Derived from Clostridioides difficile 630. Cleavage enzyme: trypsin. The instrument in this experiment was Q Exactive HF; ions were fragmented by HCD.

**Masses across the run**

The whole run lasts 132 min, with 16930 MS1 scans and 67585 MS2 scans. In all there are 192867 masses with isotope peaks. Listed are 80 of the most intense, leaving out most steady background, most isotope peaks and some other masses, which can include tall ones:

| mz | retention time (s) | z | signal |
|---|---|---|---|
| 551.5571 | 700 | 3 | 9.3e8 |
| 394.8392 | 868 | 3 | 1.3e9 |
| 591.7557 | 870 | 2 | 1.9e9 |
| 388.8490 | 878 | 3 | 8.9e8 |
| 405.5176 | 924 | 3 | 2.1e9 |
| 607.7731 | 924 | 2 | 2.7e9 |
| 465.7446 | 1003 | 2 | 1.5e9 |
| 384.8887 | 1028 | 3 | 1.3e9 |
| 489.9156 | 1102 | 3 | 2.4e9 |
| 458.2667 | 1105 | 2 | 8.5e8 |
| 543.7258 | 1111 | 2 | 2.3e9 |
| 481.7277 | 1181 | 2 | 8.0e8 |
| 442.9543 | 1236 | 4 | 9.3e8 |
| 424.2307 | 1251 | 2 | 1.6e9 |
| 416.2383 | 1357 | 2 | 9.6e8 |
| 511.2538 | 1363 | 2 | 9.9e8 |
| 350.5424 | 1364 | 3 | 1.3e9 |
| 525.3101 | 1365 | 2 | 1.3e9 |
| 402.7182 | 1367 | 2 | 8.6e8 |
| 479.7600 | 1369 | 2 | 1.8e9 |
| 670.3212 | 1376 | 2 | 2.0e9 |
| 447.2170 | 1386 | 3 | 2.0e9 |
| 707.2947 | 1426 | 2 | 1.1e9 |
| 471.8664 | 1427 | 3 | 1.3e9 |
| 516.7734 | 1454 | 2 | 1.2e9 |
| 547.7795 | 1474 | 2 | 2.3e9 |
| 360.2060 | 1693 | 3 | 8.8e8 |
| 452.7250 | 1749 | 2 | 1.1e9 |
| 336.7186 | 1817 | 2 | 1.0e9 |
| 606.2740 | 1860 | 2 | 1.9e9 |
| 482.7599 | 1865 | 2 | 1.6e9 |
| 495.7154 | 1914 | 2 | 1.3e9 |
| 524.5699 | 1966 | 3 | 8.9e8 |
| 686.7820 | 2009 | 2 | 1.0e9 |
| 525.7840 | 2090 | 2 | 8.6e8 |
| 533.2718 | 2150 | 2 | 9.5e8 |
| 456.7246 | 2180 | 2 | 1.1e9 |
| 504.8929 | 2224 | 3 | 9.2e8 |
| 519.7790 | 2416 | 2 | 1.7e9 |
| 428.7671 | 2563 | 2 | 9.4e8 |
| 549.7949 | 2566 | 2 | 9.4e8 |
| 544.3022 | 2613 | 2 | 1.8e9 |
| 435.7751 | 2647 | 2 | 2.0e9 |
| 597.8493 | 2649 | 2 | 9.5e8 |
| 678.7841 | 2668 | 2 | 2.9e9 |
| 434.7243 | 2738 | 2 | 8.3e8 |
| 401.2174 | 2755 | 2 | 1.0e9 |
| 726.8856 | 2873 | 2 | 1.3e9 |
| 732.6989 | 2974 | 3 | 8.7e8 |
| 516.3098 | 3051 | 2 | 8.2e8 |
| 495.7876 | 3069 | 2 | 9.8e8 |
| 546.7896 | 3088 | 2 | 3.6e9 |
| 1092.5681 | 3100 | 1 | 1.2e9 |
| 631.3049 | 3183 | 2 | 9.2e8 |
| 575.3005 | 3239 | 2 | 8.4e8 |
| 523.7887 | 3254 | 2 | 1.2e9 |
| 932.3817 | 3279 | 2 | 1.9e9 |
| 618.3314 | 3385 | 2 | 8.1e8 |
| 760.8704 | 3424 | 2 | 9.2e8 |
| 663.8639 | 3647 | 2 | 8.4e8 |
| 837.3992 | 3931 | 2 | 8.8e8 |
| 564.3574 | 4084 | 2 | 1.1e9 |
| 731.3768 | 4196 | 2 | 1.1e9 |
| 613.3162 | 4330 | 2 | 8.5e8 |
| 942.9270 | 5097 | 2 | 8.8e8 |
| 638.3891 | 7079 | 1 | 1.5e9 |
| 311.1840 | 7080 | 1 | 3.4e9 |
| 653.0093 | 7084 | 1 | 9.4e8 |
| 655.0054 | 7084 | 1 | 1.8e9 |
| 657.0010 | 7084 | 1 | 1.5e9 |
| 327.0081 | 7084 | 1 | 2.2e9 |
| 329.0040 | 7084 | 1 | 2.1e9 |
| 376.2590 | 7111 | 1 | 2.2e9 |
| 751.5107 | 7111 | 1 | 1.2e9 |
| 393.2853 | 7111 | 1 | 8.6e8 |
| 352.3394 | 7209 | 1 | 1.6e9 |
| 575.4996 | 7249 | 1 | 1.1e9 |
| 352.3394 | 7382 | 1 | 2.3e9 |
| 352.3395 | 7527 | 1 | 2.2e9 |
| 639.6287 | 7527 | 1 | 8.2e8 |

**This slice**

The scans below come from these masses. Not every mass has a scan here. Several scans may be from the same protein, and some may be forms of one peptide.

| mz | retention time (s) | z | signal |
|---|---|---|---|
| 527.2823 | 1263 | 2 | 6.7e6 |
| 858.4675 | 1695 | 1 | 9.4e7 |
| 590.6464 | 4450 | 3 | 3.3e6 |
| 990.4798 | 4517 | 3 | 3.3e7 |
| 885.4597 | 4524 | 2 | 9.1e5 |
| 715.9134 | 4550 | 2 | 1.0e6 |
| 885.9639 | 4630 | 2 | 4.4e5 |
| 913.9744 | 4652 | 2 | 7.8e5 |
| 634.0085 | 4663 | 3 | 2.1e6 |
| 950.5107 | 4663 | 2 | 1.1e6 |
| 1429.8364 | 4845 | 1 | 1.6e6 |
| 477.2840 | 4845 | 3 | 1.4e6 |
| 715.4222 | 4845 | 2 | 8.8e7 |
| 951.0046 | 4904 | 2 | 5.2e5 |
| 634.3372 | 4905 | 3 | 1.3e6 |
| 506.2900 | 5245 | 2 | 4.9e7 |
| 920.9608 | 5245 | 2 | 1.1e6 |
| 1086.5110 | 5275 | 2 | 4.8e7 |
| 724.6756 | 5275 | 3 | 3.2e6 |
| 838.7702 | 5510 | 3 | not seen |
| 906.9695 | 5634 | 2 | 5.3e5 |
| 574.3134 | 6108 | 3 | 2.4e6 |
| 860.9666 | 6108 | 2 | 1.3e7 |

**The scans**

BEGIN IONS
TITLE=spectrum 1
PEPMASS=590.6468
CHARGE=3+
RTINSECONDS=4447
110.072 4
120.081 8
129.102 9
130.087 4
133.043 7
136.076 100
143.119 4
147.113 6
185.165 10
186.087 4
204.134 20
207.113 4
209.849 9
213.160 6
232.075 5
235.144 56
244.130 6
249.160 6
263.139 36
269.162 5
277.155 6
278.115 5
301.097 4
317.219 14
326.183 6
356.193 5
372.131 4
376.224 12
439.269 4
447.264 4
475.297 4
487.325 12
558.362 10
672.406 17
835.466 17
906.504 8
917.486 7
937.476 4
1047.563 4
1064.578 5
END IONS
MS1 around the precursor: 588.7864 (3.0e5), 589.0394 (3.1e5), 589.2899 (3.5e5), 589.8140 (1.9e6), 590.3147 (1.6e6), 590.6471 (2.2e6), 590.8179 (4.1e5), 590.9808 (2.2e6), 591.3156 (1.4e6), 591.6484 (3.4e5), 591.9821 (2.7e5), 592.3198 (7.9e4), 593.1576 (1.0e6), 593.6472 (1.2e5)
First choice: VYIVAC[Carbamidomethyl]GTAYNAGLLGK, 0.99
Source protein: Glutamine--fructose-6-phosphate aminotransferase [isomerizing] (glmS, Q18CK9)
Peak assignments:
129.10 → y1-H2O
130.09 → y1-NH3
133.04 → imm(C(cam))
136.08 → imm(Y)
147.11 → y1
185.17 → internal-IV-CO
186.09 → internal-NA
204.13 → y2
213.16 → internal-IV
232.08 → internal-AC[Carbamidomethyl]
235.14 → a2
249.16 → internal-YI-CO
263.14 → b2
277.16 → internal-YI
278.12 → internal-YN
317.22 → y3
356.19 → internal-NAGL
376.22 → b3
447.26 → internal-YIVA
475.30 → b4
487.33 → y5
558.36 → y6
672.41 → y7
835.47 → y8
906.50 → y9
1064.58 → y11

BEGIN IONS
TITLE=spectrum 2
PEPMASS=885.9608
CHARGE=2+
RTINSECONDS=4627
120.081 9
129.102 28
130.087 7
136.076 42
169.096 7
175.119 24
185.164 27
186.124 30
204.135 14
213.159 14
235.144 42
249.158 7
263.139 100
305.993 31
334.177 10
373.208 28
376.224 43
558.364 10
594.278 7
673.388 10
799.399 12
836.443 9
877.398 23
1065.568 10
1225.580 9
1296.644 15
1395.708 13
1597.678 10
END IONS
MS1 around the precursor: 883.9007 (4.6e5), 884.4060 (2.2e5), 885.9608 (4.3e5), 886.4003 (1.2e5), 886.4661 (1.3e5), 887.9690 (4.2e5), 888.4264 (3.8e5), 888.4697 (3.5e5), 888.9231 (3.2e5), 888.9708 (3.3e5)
Relative to scan 1, the neutral mass is about 0.99 Da heavier. Recurring here: scan 1's b2, b3, y2 and y6. Shifted by that mass: scan 1's y7 to 673.39, y8 to 836.44, y11 to 1065.57.
First choice: VYIVAC[Carbamidomethyl]GTAYN[Deamidated]AGLLGK, 0.98
Source protein: Glutamine--fructose-6-phosphate aminotransferase [isomerizing] (glmS, Q18CK9)
Peak assignments:
129.10 → y1-H2O
130.09 → y1-NH3
136.08 → imm(Y)
185.16 → internal-IV-CO
186.12 → y2-H2O
204.14 → y2
213.16 → internal-IV
235.14 → a2
263.14 → b2
376.22 → b3
558.36 → y6
673.39 → y7
836.44 → y8
1065.57 → y11
1225.58 → y12
1296.64 → y13
1395.71 → y14

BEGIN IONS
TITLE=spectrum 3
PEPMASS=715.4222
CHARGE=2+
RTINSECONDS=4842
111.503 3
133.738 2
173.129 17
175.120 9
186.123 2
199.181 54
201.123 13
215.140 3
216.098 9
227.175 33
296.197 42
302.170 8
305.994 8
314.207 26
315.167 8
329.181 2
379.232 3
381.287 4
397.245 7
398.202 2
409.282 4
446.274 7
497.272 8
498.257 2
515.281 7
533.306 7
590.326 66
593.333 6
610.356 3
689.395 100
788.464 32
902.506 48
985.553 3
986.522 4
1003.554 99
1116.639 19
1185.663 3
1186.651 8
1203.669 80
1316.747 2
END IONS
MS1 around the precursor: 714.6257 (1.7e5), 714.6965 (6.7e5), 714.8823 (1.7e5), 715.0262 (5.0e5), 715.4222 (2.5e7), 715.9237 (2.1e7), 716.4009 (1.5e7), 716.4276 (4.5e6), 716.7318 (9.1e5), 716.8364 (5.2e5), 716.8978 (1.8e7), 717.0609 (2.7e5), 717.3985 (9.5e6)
First choice: ILSITNVVGSSIAR, 0.99
Source protein: Glutamine--fructose-6-phosphate aminotransferase [isomerizing] (glmS, Q18CK9)
Peak assignments:
173.13 → internal-LS-CO
175.12 → y1
199.18 → a2
201.12 → internal-LS
215.14 → internal-IT
216.10 → internal-TN
227.18 → b2
296.20 → b3-H2O
302.17 → internal-SIT
314.21 → b3
315.17 → internal-TNV
329.18 → internal-ITN
409.28 → b4-H2O
446.27 → y4
533.31 → y5
590.33 → y6
593.33 → y12-H2O++
689.40 → y7
788.46 → y8
902.51 → y9
986.52 → y10-NH3
1003.55 → y10
1116.64 → y11
1185.66 → y12-H2O
1186.65 → y12-NH3
1203.67 → y12
1316.75 → y13

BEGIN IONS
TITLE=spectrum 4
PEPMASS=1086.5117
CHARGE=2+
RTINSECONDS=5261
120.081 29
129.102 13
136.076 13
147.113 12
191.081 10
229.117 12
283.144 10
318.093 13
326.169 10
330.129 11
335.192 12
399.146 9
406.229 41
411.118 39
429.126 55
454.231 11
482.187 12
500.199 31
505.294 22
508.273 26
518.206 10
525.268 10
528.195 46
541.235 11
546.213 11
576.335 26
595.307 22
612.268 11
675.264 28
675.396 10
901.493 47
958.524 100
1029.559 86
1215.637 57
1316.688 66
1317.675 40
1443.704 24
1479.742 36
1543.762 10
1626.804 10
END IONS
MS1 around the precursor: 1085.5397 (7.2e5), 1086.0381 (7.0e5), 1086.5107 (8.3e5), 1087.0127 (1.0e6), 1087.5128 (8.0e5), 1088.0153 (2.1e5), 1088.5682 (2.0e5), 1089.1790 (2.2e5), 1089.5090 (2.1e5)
First choice: ESDDVFYTWAGPEVAVASTK, 0.99
Source protein: Glutamine--fructose-6-phosphate aminotransferase [isomerizing] (glmS, Q18CK9)
Peak assignments:
120.08 → imm(F)
129.10 → y1-H2O
136.08 → imm(Y)
147.11 → y1
229.12 → internal-EV
318.09 → internal-SDD
326.17 → internal-PEV
330.13 → internal-DDV
335.19 → y3
406.23 → y4
429.13 → b4-H2O
505.29 → y5
518.21 → a5
528.20 → b5-H2O
546.21 → b5
576.34 → y6
675.26 → b6-H2O
675.40 → y7
901.49 → y9
958.52 → y10
1029.56 → y11
1215.64 → y12
1316.69 → y13
1479.74 → y14
1626.80 → y15

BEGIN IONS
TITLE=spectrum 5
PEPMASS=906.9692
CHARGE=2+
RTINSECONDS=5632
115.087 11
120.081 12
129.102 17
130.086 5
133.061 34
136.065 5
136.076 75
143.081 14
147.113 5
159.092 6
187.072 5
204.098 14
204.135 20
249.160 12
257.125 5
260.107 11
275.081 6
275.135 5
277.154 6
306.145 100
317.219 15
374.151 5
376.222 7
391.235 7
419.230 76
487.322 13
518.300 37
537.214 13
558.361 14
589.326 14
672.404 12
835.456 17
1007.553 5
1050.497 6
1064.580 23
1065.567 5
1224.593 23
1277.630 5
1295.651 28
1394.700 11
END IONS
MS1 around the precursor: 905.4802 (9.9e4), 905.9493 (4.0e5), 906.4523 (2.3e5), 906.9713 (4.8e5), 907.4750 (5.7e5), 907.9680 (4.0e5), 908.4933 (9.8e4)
Relative to scan 1, the neutral mass is about 43.01 Da heavier. Recurring here: that scan's y1, y2, y3, y5, y6, y7, y8 and y11. Moved by the same mass: that scan's b2 to 306.15, b3 to 419.23, b4 to 518.30.
First choice: [Carbamyl]-VYIVAC[Carbamidomethyl]GTAYNAGLLGK, 0.90
Source protein: Glutamine--fructose-6-phosphate aminotransferase [isomerizing] (glmS, Q18CK9)
Peak assignments:
115.09 → a1
129.10 → y1-H2O
130.09 → y1-NH3
136.08 → imm(Y)
143.08 → b1
147.11 → y1
204.14 → y2
249.16 → internal-YI-CO
277.15 → internal-YI
306.15 → b2
317.22 → y3
376.22 → internal-YIV
391.24 → a3
419.23 → b3
487.32 → y5
518.30 → b4
558.36 → y6
589.33 → b5
672.40 → y7
835.46 → y8
1007.55 → y10
1064.58 → y11
1224.59 → y12
1277.63 → y13-H2O
1295.65 → y13
1394.70 → y14

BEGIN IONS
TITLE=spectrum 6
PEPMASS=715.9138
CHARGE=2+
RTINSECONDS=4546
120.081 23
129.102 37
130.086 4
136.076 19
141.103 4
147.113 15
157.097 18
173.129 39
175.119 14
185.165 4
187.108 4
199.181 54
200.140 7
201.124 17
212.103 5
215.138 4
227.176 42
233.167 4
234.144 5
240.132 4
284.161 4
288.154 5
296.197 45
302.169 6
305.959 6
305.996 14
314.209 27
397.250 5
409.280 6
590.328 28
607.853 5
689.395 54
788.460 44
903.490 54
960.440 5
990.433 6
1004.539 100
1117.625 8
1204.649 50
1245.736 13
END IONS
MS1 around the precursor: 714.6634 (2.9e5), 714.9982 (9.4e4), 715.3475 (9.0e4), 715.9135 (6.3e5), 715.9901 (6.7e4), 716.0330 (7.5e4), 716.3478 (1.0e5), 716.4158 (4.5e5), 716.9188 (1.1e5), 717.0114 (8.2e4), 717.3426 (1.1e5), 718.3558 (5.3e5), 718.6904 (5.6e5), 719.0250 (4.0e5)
Against scan 3, the neutral mass is about 0.98 Da heavier. Recurring here: scan 3's b2, b3, y1, y6, y7 and y8. Shifted by that mass: scan 3's y9 to 903.49, y10 to 1004.54, y11 to 1117.63, y12 to 1204.65.
First choice: ILSITN[Deamidated]VVGSSIAR, 0.99
Source protein: Glutamine--fructose-6-phosphate aminotransferase [isomerizing] (glmS, Q18CK9)
Peak assignments:
129.10 → internal-VG-CO
157.10 → internal-VG
173.13 → internal-LS-CO
175.12 → y1
199.18 → a2
201.12 → internal-LS
215.14 → internal-IT
227.18 → b2
284.16 → internal-SIT-H2O
288.15 → internal-SSI
296.20 → b3-H2O
302.17 → internal-SIT
314.21 → b3
409.28 → b4-H2O
590.33 → y6
689.40 → y7
788.46 → y8
903.49 → y9
1004.54 → y10
1117.63 → y11
1204.65 → y12

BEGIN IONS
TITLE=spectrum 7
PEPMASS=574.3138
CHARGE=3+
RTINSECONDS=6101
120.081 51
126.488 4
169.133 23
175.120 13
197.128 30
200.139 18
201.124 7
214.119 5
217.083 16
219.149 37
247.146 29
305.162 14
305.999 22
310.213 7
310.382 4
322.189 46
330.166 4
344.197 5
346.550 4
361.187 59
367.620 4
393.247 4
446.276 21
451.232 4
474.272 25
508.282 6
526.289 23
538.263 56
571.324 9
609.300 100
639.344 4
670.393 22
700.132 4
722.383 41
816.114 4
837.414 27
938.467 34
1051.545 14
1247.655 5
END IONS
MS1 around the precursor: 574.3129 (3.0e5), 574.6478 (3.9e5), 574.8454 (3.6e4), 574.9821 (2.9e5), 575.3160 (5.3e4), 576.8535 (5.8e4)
First choice: FVNIPVITDIASEFR, 0.99
Source protein: Glutamine--fructose-6-phosphate aminotransferase [isomerizing] (glmS, Q18CK9)
Peak assignments:
120.08 → imm(F)
169.13 → internal-PV-CO
175.12 → y1
197.13 → internal-PV
214.12 → internal-VN
217.08 → internal-TD
219.15 → a2
247.15 → b2
305.16 → y2-NH3
310.21 → internal-IPV
322.19 → y2
330.17 → internal-ITD
361.19 → b3
446.28 → a4
451.23 → y3
474.27 → b4
526.29 → internal-PVITD
538.26 → y4
571.32 → b5
609.30 → y5
670.39 → b6
722.38 → y6
837.41 → y7
938.47 → y8
1051.55 → y9
1247.66 → y11

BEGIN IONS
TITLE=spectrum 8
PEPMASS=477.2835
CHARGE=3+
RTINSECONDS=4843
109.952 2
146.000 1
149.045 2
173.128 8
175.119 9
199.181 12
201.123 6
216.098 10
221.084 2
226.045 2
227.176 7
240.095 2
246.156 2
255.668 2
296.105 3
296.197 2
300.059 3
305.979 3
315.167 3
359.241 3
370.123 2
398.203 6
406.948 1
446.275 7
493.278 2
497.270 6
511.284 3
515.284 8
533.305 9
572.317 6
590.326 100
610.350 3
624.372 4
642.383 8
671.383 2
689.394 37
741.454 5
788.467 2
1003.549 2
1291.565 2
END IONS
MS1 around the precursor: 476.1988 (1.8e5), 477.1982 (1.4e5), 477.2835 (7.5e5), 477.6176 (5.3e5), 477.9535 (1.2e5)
The same neutral mass as scan 3, in a different charge state and at about the same time. The peaks in common include that scan's b2, y1, y4, y5, y6, y7, y8 and y10.
First choice: ILSITNVVGSSIAR, 0.99
Source protein: Glutamine--fructose-6-phosphate aminotransferase [isomerizing] (glmS, Q18CK9)
Peak assignments:
173.13 → internal-LS-CO
175.12 → y1
199.18 → a2
201.12 → internal-LS
216.10 → internal-TN
227.18 → b2
246.16 → y2
296.20 → b3-H2O
315.17 → internal-TNV
359.24 → y3
446.28 → y4
493.28 → y10-H2O++
533.31 → y5
572.32 → y6-H2O
590.33 → y6
624.37 → b6-H2O
642.38 → b6
671.38 → y7-H2O
689.39 → y7
741.45 → b7
788.47 → y8
1003.55 → y10

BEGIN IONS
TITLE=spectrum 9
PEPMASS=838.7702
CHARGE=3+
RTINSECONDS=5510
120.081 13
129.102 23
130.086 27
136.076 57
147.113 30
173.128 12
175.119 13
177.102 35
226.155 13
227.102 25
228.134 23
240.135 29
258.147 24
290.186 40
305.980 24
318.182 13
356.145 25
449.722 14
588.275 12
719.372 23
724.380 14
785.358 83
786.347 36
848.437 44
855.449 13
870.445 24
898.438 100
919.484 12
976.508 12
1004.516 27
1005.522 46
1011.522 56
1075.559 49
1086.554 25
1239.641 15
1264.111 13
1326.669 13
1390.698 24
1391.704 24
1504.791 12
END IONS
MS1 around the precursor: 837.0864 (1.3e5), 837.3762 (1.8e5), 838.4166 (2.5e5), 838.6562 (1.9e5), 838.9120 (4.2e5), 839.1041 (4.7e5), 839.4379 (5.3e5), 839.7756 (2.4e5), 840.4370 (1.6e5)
First choice: RLDDNGNIILDSINISKEDLEK, 0.90
Source protein: Glutamine--fructose-6-phosphate aminotransferase [isomerizing] (glmS, Q18CK9)
Peak assignments:
129.10 → y1-H2O
130.09 → y1-NH3
147.11 → y1
228.13 → internal-NI
258.15 → y2-H2O
449.72 → b8++
785.36 → b7
848.44 → y7
870.45 → a8
898.44 → b8
1011.52 → b9
1075.56 → y9
1239.64 → b11
1326.67 → b12
1390.70 → y12
1391.70 → y12 13C

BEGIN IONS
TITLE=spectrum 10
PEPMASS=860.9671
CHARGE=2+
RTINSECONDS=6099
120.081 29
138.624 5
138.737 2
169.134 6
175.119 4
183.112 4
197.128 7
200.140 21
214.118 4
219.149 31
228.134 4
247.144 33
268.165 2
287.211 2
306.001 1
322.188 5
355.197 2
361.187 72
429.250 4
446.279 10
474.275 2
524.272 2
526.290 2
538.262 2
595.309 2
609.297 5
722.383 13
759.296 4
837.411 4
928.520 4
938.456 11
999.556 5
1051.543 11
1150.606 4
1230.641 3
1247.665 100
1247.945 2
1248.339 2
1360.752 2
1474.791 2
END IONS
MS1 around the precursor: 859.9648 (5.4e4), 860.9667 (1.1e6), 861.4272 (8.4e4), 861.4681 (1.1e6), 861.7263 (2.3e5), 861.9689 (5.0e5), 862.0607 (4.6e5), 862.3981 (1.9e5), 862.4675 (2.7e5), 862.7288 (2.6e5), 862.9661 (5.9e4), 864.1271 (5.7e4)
The same neutral mass as scan 7, at another charge and at about the same time. The peaks in common include that scan's y2, y4, y5, y6, y7, y8, y9 and y11.
First choice: FVNIPVITDIASEFR, 0.99
Source protein: Glutamine--fructose-6-phosphate aminotransferase [isomerizing] (glmS, Q18CK9)
Peak assignments:
120.08 → imm(F)
169.13 → internal-PV-CO
175.12 → y1
197.13 → internal-PV
200.14 → internal-NI-CO
214.12 → internal-VN
219.15 → a2
228.13 → internal-NI
247.14 → b2
322.19 → y2
361.19 → b3
446.28 → a4
474.28 → b4
526.29 → internal-PVITD
538.26 → y4
609.30 → y5
722.38 → y6
837.41 → y7
938.46 → y8
999.56 → b9
1051.54 → y9
1150.61 → y10
1230.64 → y11-NH3
1247.67 → y11
1360.75 → y12
1474.79 → y13

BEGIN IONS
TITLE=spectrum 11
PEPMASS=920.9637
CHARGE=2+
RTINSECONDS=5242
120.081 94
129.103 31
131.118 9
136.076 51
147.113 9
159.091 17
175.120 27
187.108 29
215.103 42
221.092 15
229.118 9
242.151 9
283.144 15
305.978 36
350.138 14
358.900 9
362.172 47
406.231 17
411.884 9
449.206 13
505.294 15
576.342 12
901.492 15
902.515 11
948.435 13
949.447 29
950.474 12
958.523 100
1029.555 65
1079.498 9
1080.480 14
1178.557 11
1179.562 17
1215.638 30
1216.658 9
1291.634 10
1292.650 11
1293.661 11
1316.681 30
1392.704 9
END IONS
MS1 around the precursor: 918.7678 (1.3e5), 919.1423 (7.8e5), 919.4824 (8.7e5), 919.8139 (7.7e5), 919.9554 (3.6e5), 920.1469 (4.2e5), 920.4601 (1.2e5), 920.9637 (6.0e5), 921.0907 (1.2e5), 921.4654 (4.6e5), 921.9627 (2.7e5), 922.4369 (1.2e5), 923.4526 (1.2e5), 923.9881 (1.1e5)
Against scan 4, this peptide measures about 331.10 Da lighter. The peaks in common include that scan's y4, y5, y6, y9, y10, y11, y12 and y13.
First choice: DVFYTWAGPEVAVASTK, 0.99
Source protein: Glutamine--fructose-6-phosphate aminotransferase [isomerizing] (glmS, Q18CK9)
Peak assignments:
120.08 → imm(F)
129.10 → y1-H2O
136.08 → imm(Y)
147.11 → y1
159.09 → imm(W)
187.11 → a2
215.10 → b2
229.12 → internal-EV
242.15 → internal-AVA
362.17 → b3
406.23 → y4
505.29 → y5
576.34 → y6
901.49 → y9
958.52 → y10
1029.56 → y11
1215.64 → y12
1316.68 → y13

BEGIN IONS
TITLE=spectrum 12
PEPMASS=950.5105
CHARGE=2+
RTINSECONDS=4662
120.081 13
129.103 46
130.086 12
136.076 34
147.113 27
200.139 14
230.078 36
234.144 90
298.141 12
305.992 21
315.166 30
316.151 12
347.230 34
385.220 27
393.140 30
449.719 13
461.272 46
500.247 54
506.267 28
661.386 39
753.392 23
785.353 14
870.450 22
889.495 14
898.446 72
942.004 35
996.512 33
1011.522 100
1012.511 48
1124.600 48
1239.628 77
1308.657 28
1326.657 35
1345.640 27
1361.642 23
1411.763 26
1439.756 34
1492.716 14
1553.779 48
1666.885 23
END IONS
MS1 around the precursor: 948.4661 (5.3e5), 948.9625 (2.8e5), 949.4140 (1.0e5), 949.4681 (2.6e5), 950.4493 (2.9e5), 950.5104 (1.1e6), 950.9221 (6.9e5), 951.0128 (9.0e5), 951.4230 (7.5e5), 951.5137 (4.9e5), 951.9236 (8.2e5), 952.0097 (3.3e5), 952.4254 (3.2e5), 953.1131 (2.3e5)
Compared with scan 9, this peptide measures about 614.28 Da lighter. Recurring here: that scan's b7, b8, b8++, b9, b11, b12 and y1. Moved by the same mass: that scan's y9 to 461.27 (y4 here).
First choice: RLDDNGNIILDSINISK, 0.99
Source protein: Glutamine--fructose-6-phosphate aminotransferase [isomerizing] (glmS, Q18CK9)
Peak assignments:
129.10 → y1-H2O
130.09 → y1-NH3
147.11 → y1
230.08 → internal-DN
234.14 → y2
298.14 → internal-LDS-H2O
315.17 → internal-SIN
316.15 → internal-LDS
347.23 → y3
385.22 → b3
449.72 → b8++
461.27 → y4
500.25 → b4
506.27 → b9++
661.39 → y6
785.35 → b7
889.50 → y8
898.45 → b8
942.00 → prec-NH3++
1011.52 → b9
1124.60 → b10
1239.63 → b11
1308.66 → b12-H2O
1326.66 → b12
1439.76 → b13
1553.78 → b14
1666.89 → b15

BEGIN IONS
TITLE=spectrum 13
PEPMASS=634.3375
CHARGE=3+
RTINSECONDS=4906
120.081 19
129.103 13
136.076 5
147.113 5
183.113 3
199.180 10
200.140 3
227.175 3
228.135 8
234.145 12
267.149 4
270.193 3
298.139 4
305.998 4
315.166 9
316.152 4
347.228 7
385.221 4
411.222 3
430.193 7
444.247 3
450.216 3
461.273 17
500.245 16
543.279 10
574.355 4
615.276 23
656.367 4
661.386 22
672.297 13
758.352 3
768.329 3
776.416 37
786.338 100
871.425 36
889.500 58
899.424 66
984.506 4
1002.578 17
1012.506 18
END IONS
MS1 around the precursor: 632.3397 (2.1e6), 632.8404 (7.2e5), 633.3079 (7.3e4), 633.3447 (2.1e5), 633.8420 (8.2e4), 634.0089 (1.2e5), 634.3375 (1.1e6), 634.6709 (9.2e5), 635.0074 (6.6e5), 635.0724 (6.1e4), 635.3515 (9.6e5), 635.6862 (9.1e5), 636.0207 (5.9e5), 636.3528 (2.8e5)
Relative to scan 12, the neutral mass is about 0.98 Da heavier. Shared peaks include that scan's b3, b4, y1, y2, y3, y4, y6 and y8. Shifted by that mass, divided by the ion's charge: scan 12's b7 to 786.34, b8 to 899.42, b8++ to 450.22, b9 to 1012.51.
First choice: RLDDN[Deamidated]GNIILDSINISK, 0.99
Source protein: Glutamine--fructose-6-phosphate aminotransferase [isomerizing] (glmS, Q18CK9)
Peak assignments:
129.10 → y1-H2O
147.11 → y1
199.18 → internal-II-CO
200.14 → internal-NI-CO
227.18 → internal-II
228.14 → internal-NI
234.15 → y2
270.19 → b2
298.14 → internal-LDS-H2O
315.17 → internal-SIN
316.15 → internal-LDS
347.23 → y3
385.22 → b3
430.19 → internal-DSIN
444.25 → y4-NH3
450.22 → b8++
461.27 → y4
500.25 → b4
574.36 → y5
615.28 → b5
661.39 → y6
672.30 → b6
768.33 → b7-H2O
776.42 → y7
786.34 → b7
871.43 → a8
889.50 → y8
899.42 → b8
984.51 → a9
1002.58 → y9
1012.51 → b9

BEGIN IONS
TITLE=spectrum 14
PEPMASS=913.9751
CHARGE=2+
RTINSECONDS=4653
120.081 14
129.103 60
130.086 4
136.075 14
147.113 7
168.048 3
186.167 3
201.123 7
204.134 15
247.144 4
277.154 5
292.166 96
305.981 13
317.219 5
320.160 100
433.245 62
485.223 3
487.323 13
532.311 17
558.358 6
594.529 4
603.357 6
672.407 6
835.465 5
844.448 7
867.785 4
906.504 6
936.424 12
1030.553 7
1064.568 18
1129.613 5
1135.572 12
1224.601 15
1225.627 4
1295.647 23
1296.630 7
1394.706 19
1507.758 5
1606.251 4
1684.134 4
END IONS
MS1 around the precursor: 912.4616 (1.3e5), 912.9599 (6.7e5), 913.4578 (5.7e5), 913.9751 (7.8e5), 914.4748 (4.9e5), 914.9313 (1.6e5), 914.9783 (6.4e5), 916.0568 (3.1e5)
Against scan 1, the neutral mass is about 57.02 Da heavier. Shared peaks include scan 1's y2, y3, y5, y6, y7, y8, y9 and y11. Moved by the same mass: scan 1's b2 to 320.16, b3 to 433.25, b4 to 532.31.
First choice: [Carbamidomethyl]-VYIVAC[Carbamidomethyl]GTAYNAGLLGK, 0.70; another sequence or form, 0.30
Source protein: Glutamine--fructose-6-phosphate aminotransferase [isomerizing] (glmS, Q18CK9), if the peptide is right
Peak assignments:
129.10 → a1
130.09 → y1-NH3
136.08 → imm(Y)
147.11 → y1
204.13 → y2
277.15 → internal-YI
292.17 → a2
317.22 → y3
320.16 → b2
433.25 → b3
487.32 → y5
532.31 → b4
558.36 → y6
603.36 → b5
672.41 → y7
835.47 → y8
906.50 → y9
1064.57 → y11
1224.60 → y12
1295.65 → y13
1394.71 → y14

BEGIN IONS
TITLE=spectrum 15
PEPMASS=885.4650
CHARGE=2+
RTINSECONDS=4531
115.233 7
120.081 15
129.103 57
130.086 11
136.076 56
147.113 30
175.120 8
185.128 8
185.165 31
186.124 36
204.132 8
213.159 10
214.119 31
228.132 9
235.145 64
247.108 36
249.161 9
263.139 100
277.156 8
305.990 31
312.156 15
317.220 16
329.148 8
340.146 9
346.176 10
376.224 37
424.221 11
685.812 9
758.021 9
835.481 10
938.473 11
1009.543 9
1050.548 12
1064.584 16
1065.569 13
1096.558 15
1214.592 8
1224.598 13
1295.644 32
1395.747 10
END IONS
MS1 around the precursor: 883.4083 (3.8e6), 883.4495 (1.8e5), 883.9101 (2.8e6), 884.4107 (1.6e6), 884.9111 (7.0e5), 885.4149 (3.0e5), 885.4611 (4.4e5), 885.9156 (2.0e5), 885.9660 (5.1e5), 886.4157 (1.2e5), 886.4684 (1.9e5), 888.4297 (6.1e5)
The same neutral mass as scan 1, in a different charge state. The peaks in common include that scan's b2, b3, y1, y2, y3, y8 and y11.
First choice: VYIVAC[Carbamidomethyl]GTAYNAGLLGK, 0.99
Source protein: Glutamine--fructose-6-phosphate aminotransferase [isomerizing] (glmS, Q18CK9)
Peak assignments:
129.10 → y1-H2O
130.09 → y1-NH3
136.08 → imm(Y)
147.11 → y1
185.17 → internal-IV-CO
186.12 → y2-H2O
204.13 → y2
213.16 → internal-IV
235.15 → a2
249.16 → internal-YI-CO
263.14 → b2
277.16 → internal-YI
317.22 → y3
376.22 → b3
835.48 → y8
1064.58 → y11
1224.60 → y12
1295.64 → y13

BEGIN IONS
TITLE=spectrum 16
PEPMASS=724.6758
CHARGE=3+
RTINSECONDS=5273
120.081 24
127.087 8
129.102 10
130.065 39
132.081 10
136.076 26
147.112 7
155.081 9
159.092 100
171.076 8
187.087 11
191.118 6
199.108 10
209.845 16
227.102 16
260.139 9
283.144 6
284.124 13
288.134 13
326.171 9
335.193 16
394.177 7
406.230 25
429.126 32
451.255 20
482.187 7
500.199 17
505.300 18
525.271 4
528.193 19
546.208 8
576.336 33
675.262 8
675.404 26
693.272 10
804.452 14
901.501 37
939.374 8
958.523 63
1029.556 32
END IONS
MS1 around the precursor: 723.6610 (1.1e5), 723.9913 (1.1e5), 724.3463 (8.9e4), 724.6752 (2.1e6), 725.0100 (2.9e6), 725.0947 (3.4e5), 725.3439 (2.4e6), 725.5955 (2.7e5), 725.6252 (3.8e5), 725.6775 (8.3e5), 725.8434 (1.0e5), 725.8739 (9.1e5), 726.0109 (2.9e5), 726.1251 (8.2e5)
Same neutral mass as scan 4, in a different charge state and at about the same time. Shared peaks include that scan's y3, y4, y5, y6, y7, y9, y10 and y11.
First choice: ESDDVFYTWAGPEVAVASTK, 0.99
Source protein: Glutamine--fructose-6-phosphate aminotransferase [isomerizing] (glmS, Q18CK9)
Peak assignments:
120.08 → imm(F)
127.09 → internal-GP-CO
129.10 → y1-H2O
136.08 → imm(Y)
147.11 → y1
155.08 → internal-GP
199.11 → internal-PE-CO
227.10 → internal-PE
260.14 → internal-TW-CO
284.12 → internal-GPE
288.13 → internal-TW
326.17 → internal-PEV
335.19 → y3
406.23 → y4
429.13 → b4-H2O
451.26 → y9++
505.30 → y5
528.19 → b5-H2O
546.21 → b5
576.34 → y6
675.26 → b6-H2O
675.40 → y7
693.27 → b6
804.45 → y8
901.50 → y9
939.37 → b8-H2O
958.52 → y10
1029.56 → y11

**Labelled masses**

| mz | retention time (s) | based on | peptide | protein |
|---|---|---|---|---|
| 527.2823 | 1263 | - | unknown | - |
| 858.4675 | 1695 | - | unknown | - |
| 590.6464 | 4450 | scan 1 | VYIVAC[Carbamidomethyl]GTAYNAGLLGK | glmS |
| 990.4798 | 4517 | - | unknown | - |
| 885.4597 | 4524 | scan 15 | VYIVAC[Carbamidomethyl]GTAYNAGLLGK | glmS |
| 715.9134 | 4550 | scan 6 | ILSITN[Deamidated]VVGSSIAR | glmS |
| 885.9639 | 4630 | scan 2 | VYIVAC[Carbamidomethyl]GTAYN[Deamidated]AGLLGK | glmS |
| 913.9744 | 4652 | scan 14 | [Carbamidomethyl]-VYIVAC[Carbamidomethyl]GTAYNAGLLGK (uncertain) | glmS, if the peptide is right |
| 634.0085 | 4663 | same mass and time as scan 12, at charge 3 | RLDDNGNIILDSINISK | glmS |
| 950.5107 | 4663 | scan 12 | RLDDNGNIILDSINISK | glmS |
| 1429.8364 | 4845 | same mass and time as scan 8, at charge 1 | ILSITNVVGSSIAR | glmS |
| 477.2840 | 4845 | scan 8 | ILSITNVVGSSIAR | glmS |
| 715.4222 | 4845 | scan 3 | ILSITNVVGSSIAR | glmS |
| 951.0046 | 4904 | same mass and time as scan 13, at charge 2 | RLDDN[Deamidated]GNIILDSINISK | glmS |
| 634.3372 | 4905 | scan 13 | RLDDN[Deamidated]GNIILDSINISK | glmS |
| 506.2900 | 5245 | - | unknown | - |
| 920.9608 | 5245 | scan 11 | DVFYTWAGPEVAVASTK | glmS |
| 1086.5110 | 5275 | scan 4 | ESDDVFYTWAGPEVAVASTK | glmS |
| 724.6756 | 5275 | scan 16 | ESDDVFYTWAGPEVAVASTK | glmS |
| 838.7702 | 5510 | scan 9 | RLDDNGNIILDSINISKEDLEK | glmS |
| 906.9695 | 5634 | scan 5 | [Carbamyl]-VYIVAC[Carbamidomethyl]GTAYNAGLLGK | glmS |
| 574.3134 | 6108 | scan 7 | FVNIPVITDIASEFR | glmS |
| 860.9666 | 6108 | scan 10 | FVNIPVITDIASEFR | glmS |

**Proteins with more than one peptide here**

- Scans 1, 2, 3, 4, 5, 6, 7, 8, 9, 10, 11, 12, 13, 15 and 16: 7 peptides of Glutamine--fructose-6-phosphate aminotransferase [isomerizing] (glmS, Q18CK9). These scans cover residues 272-293, 297-313, 319-333 and 371-404 of its 610 residues. Scan 14 may belong here too.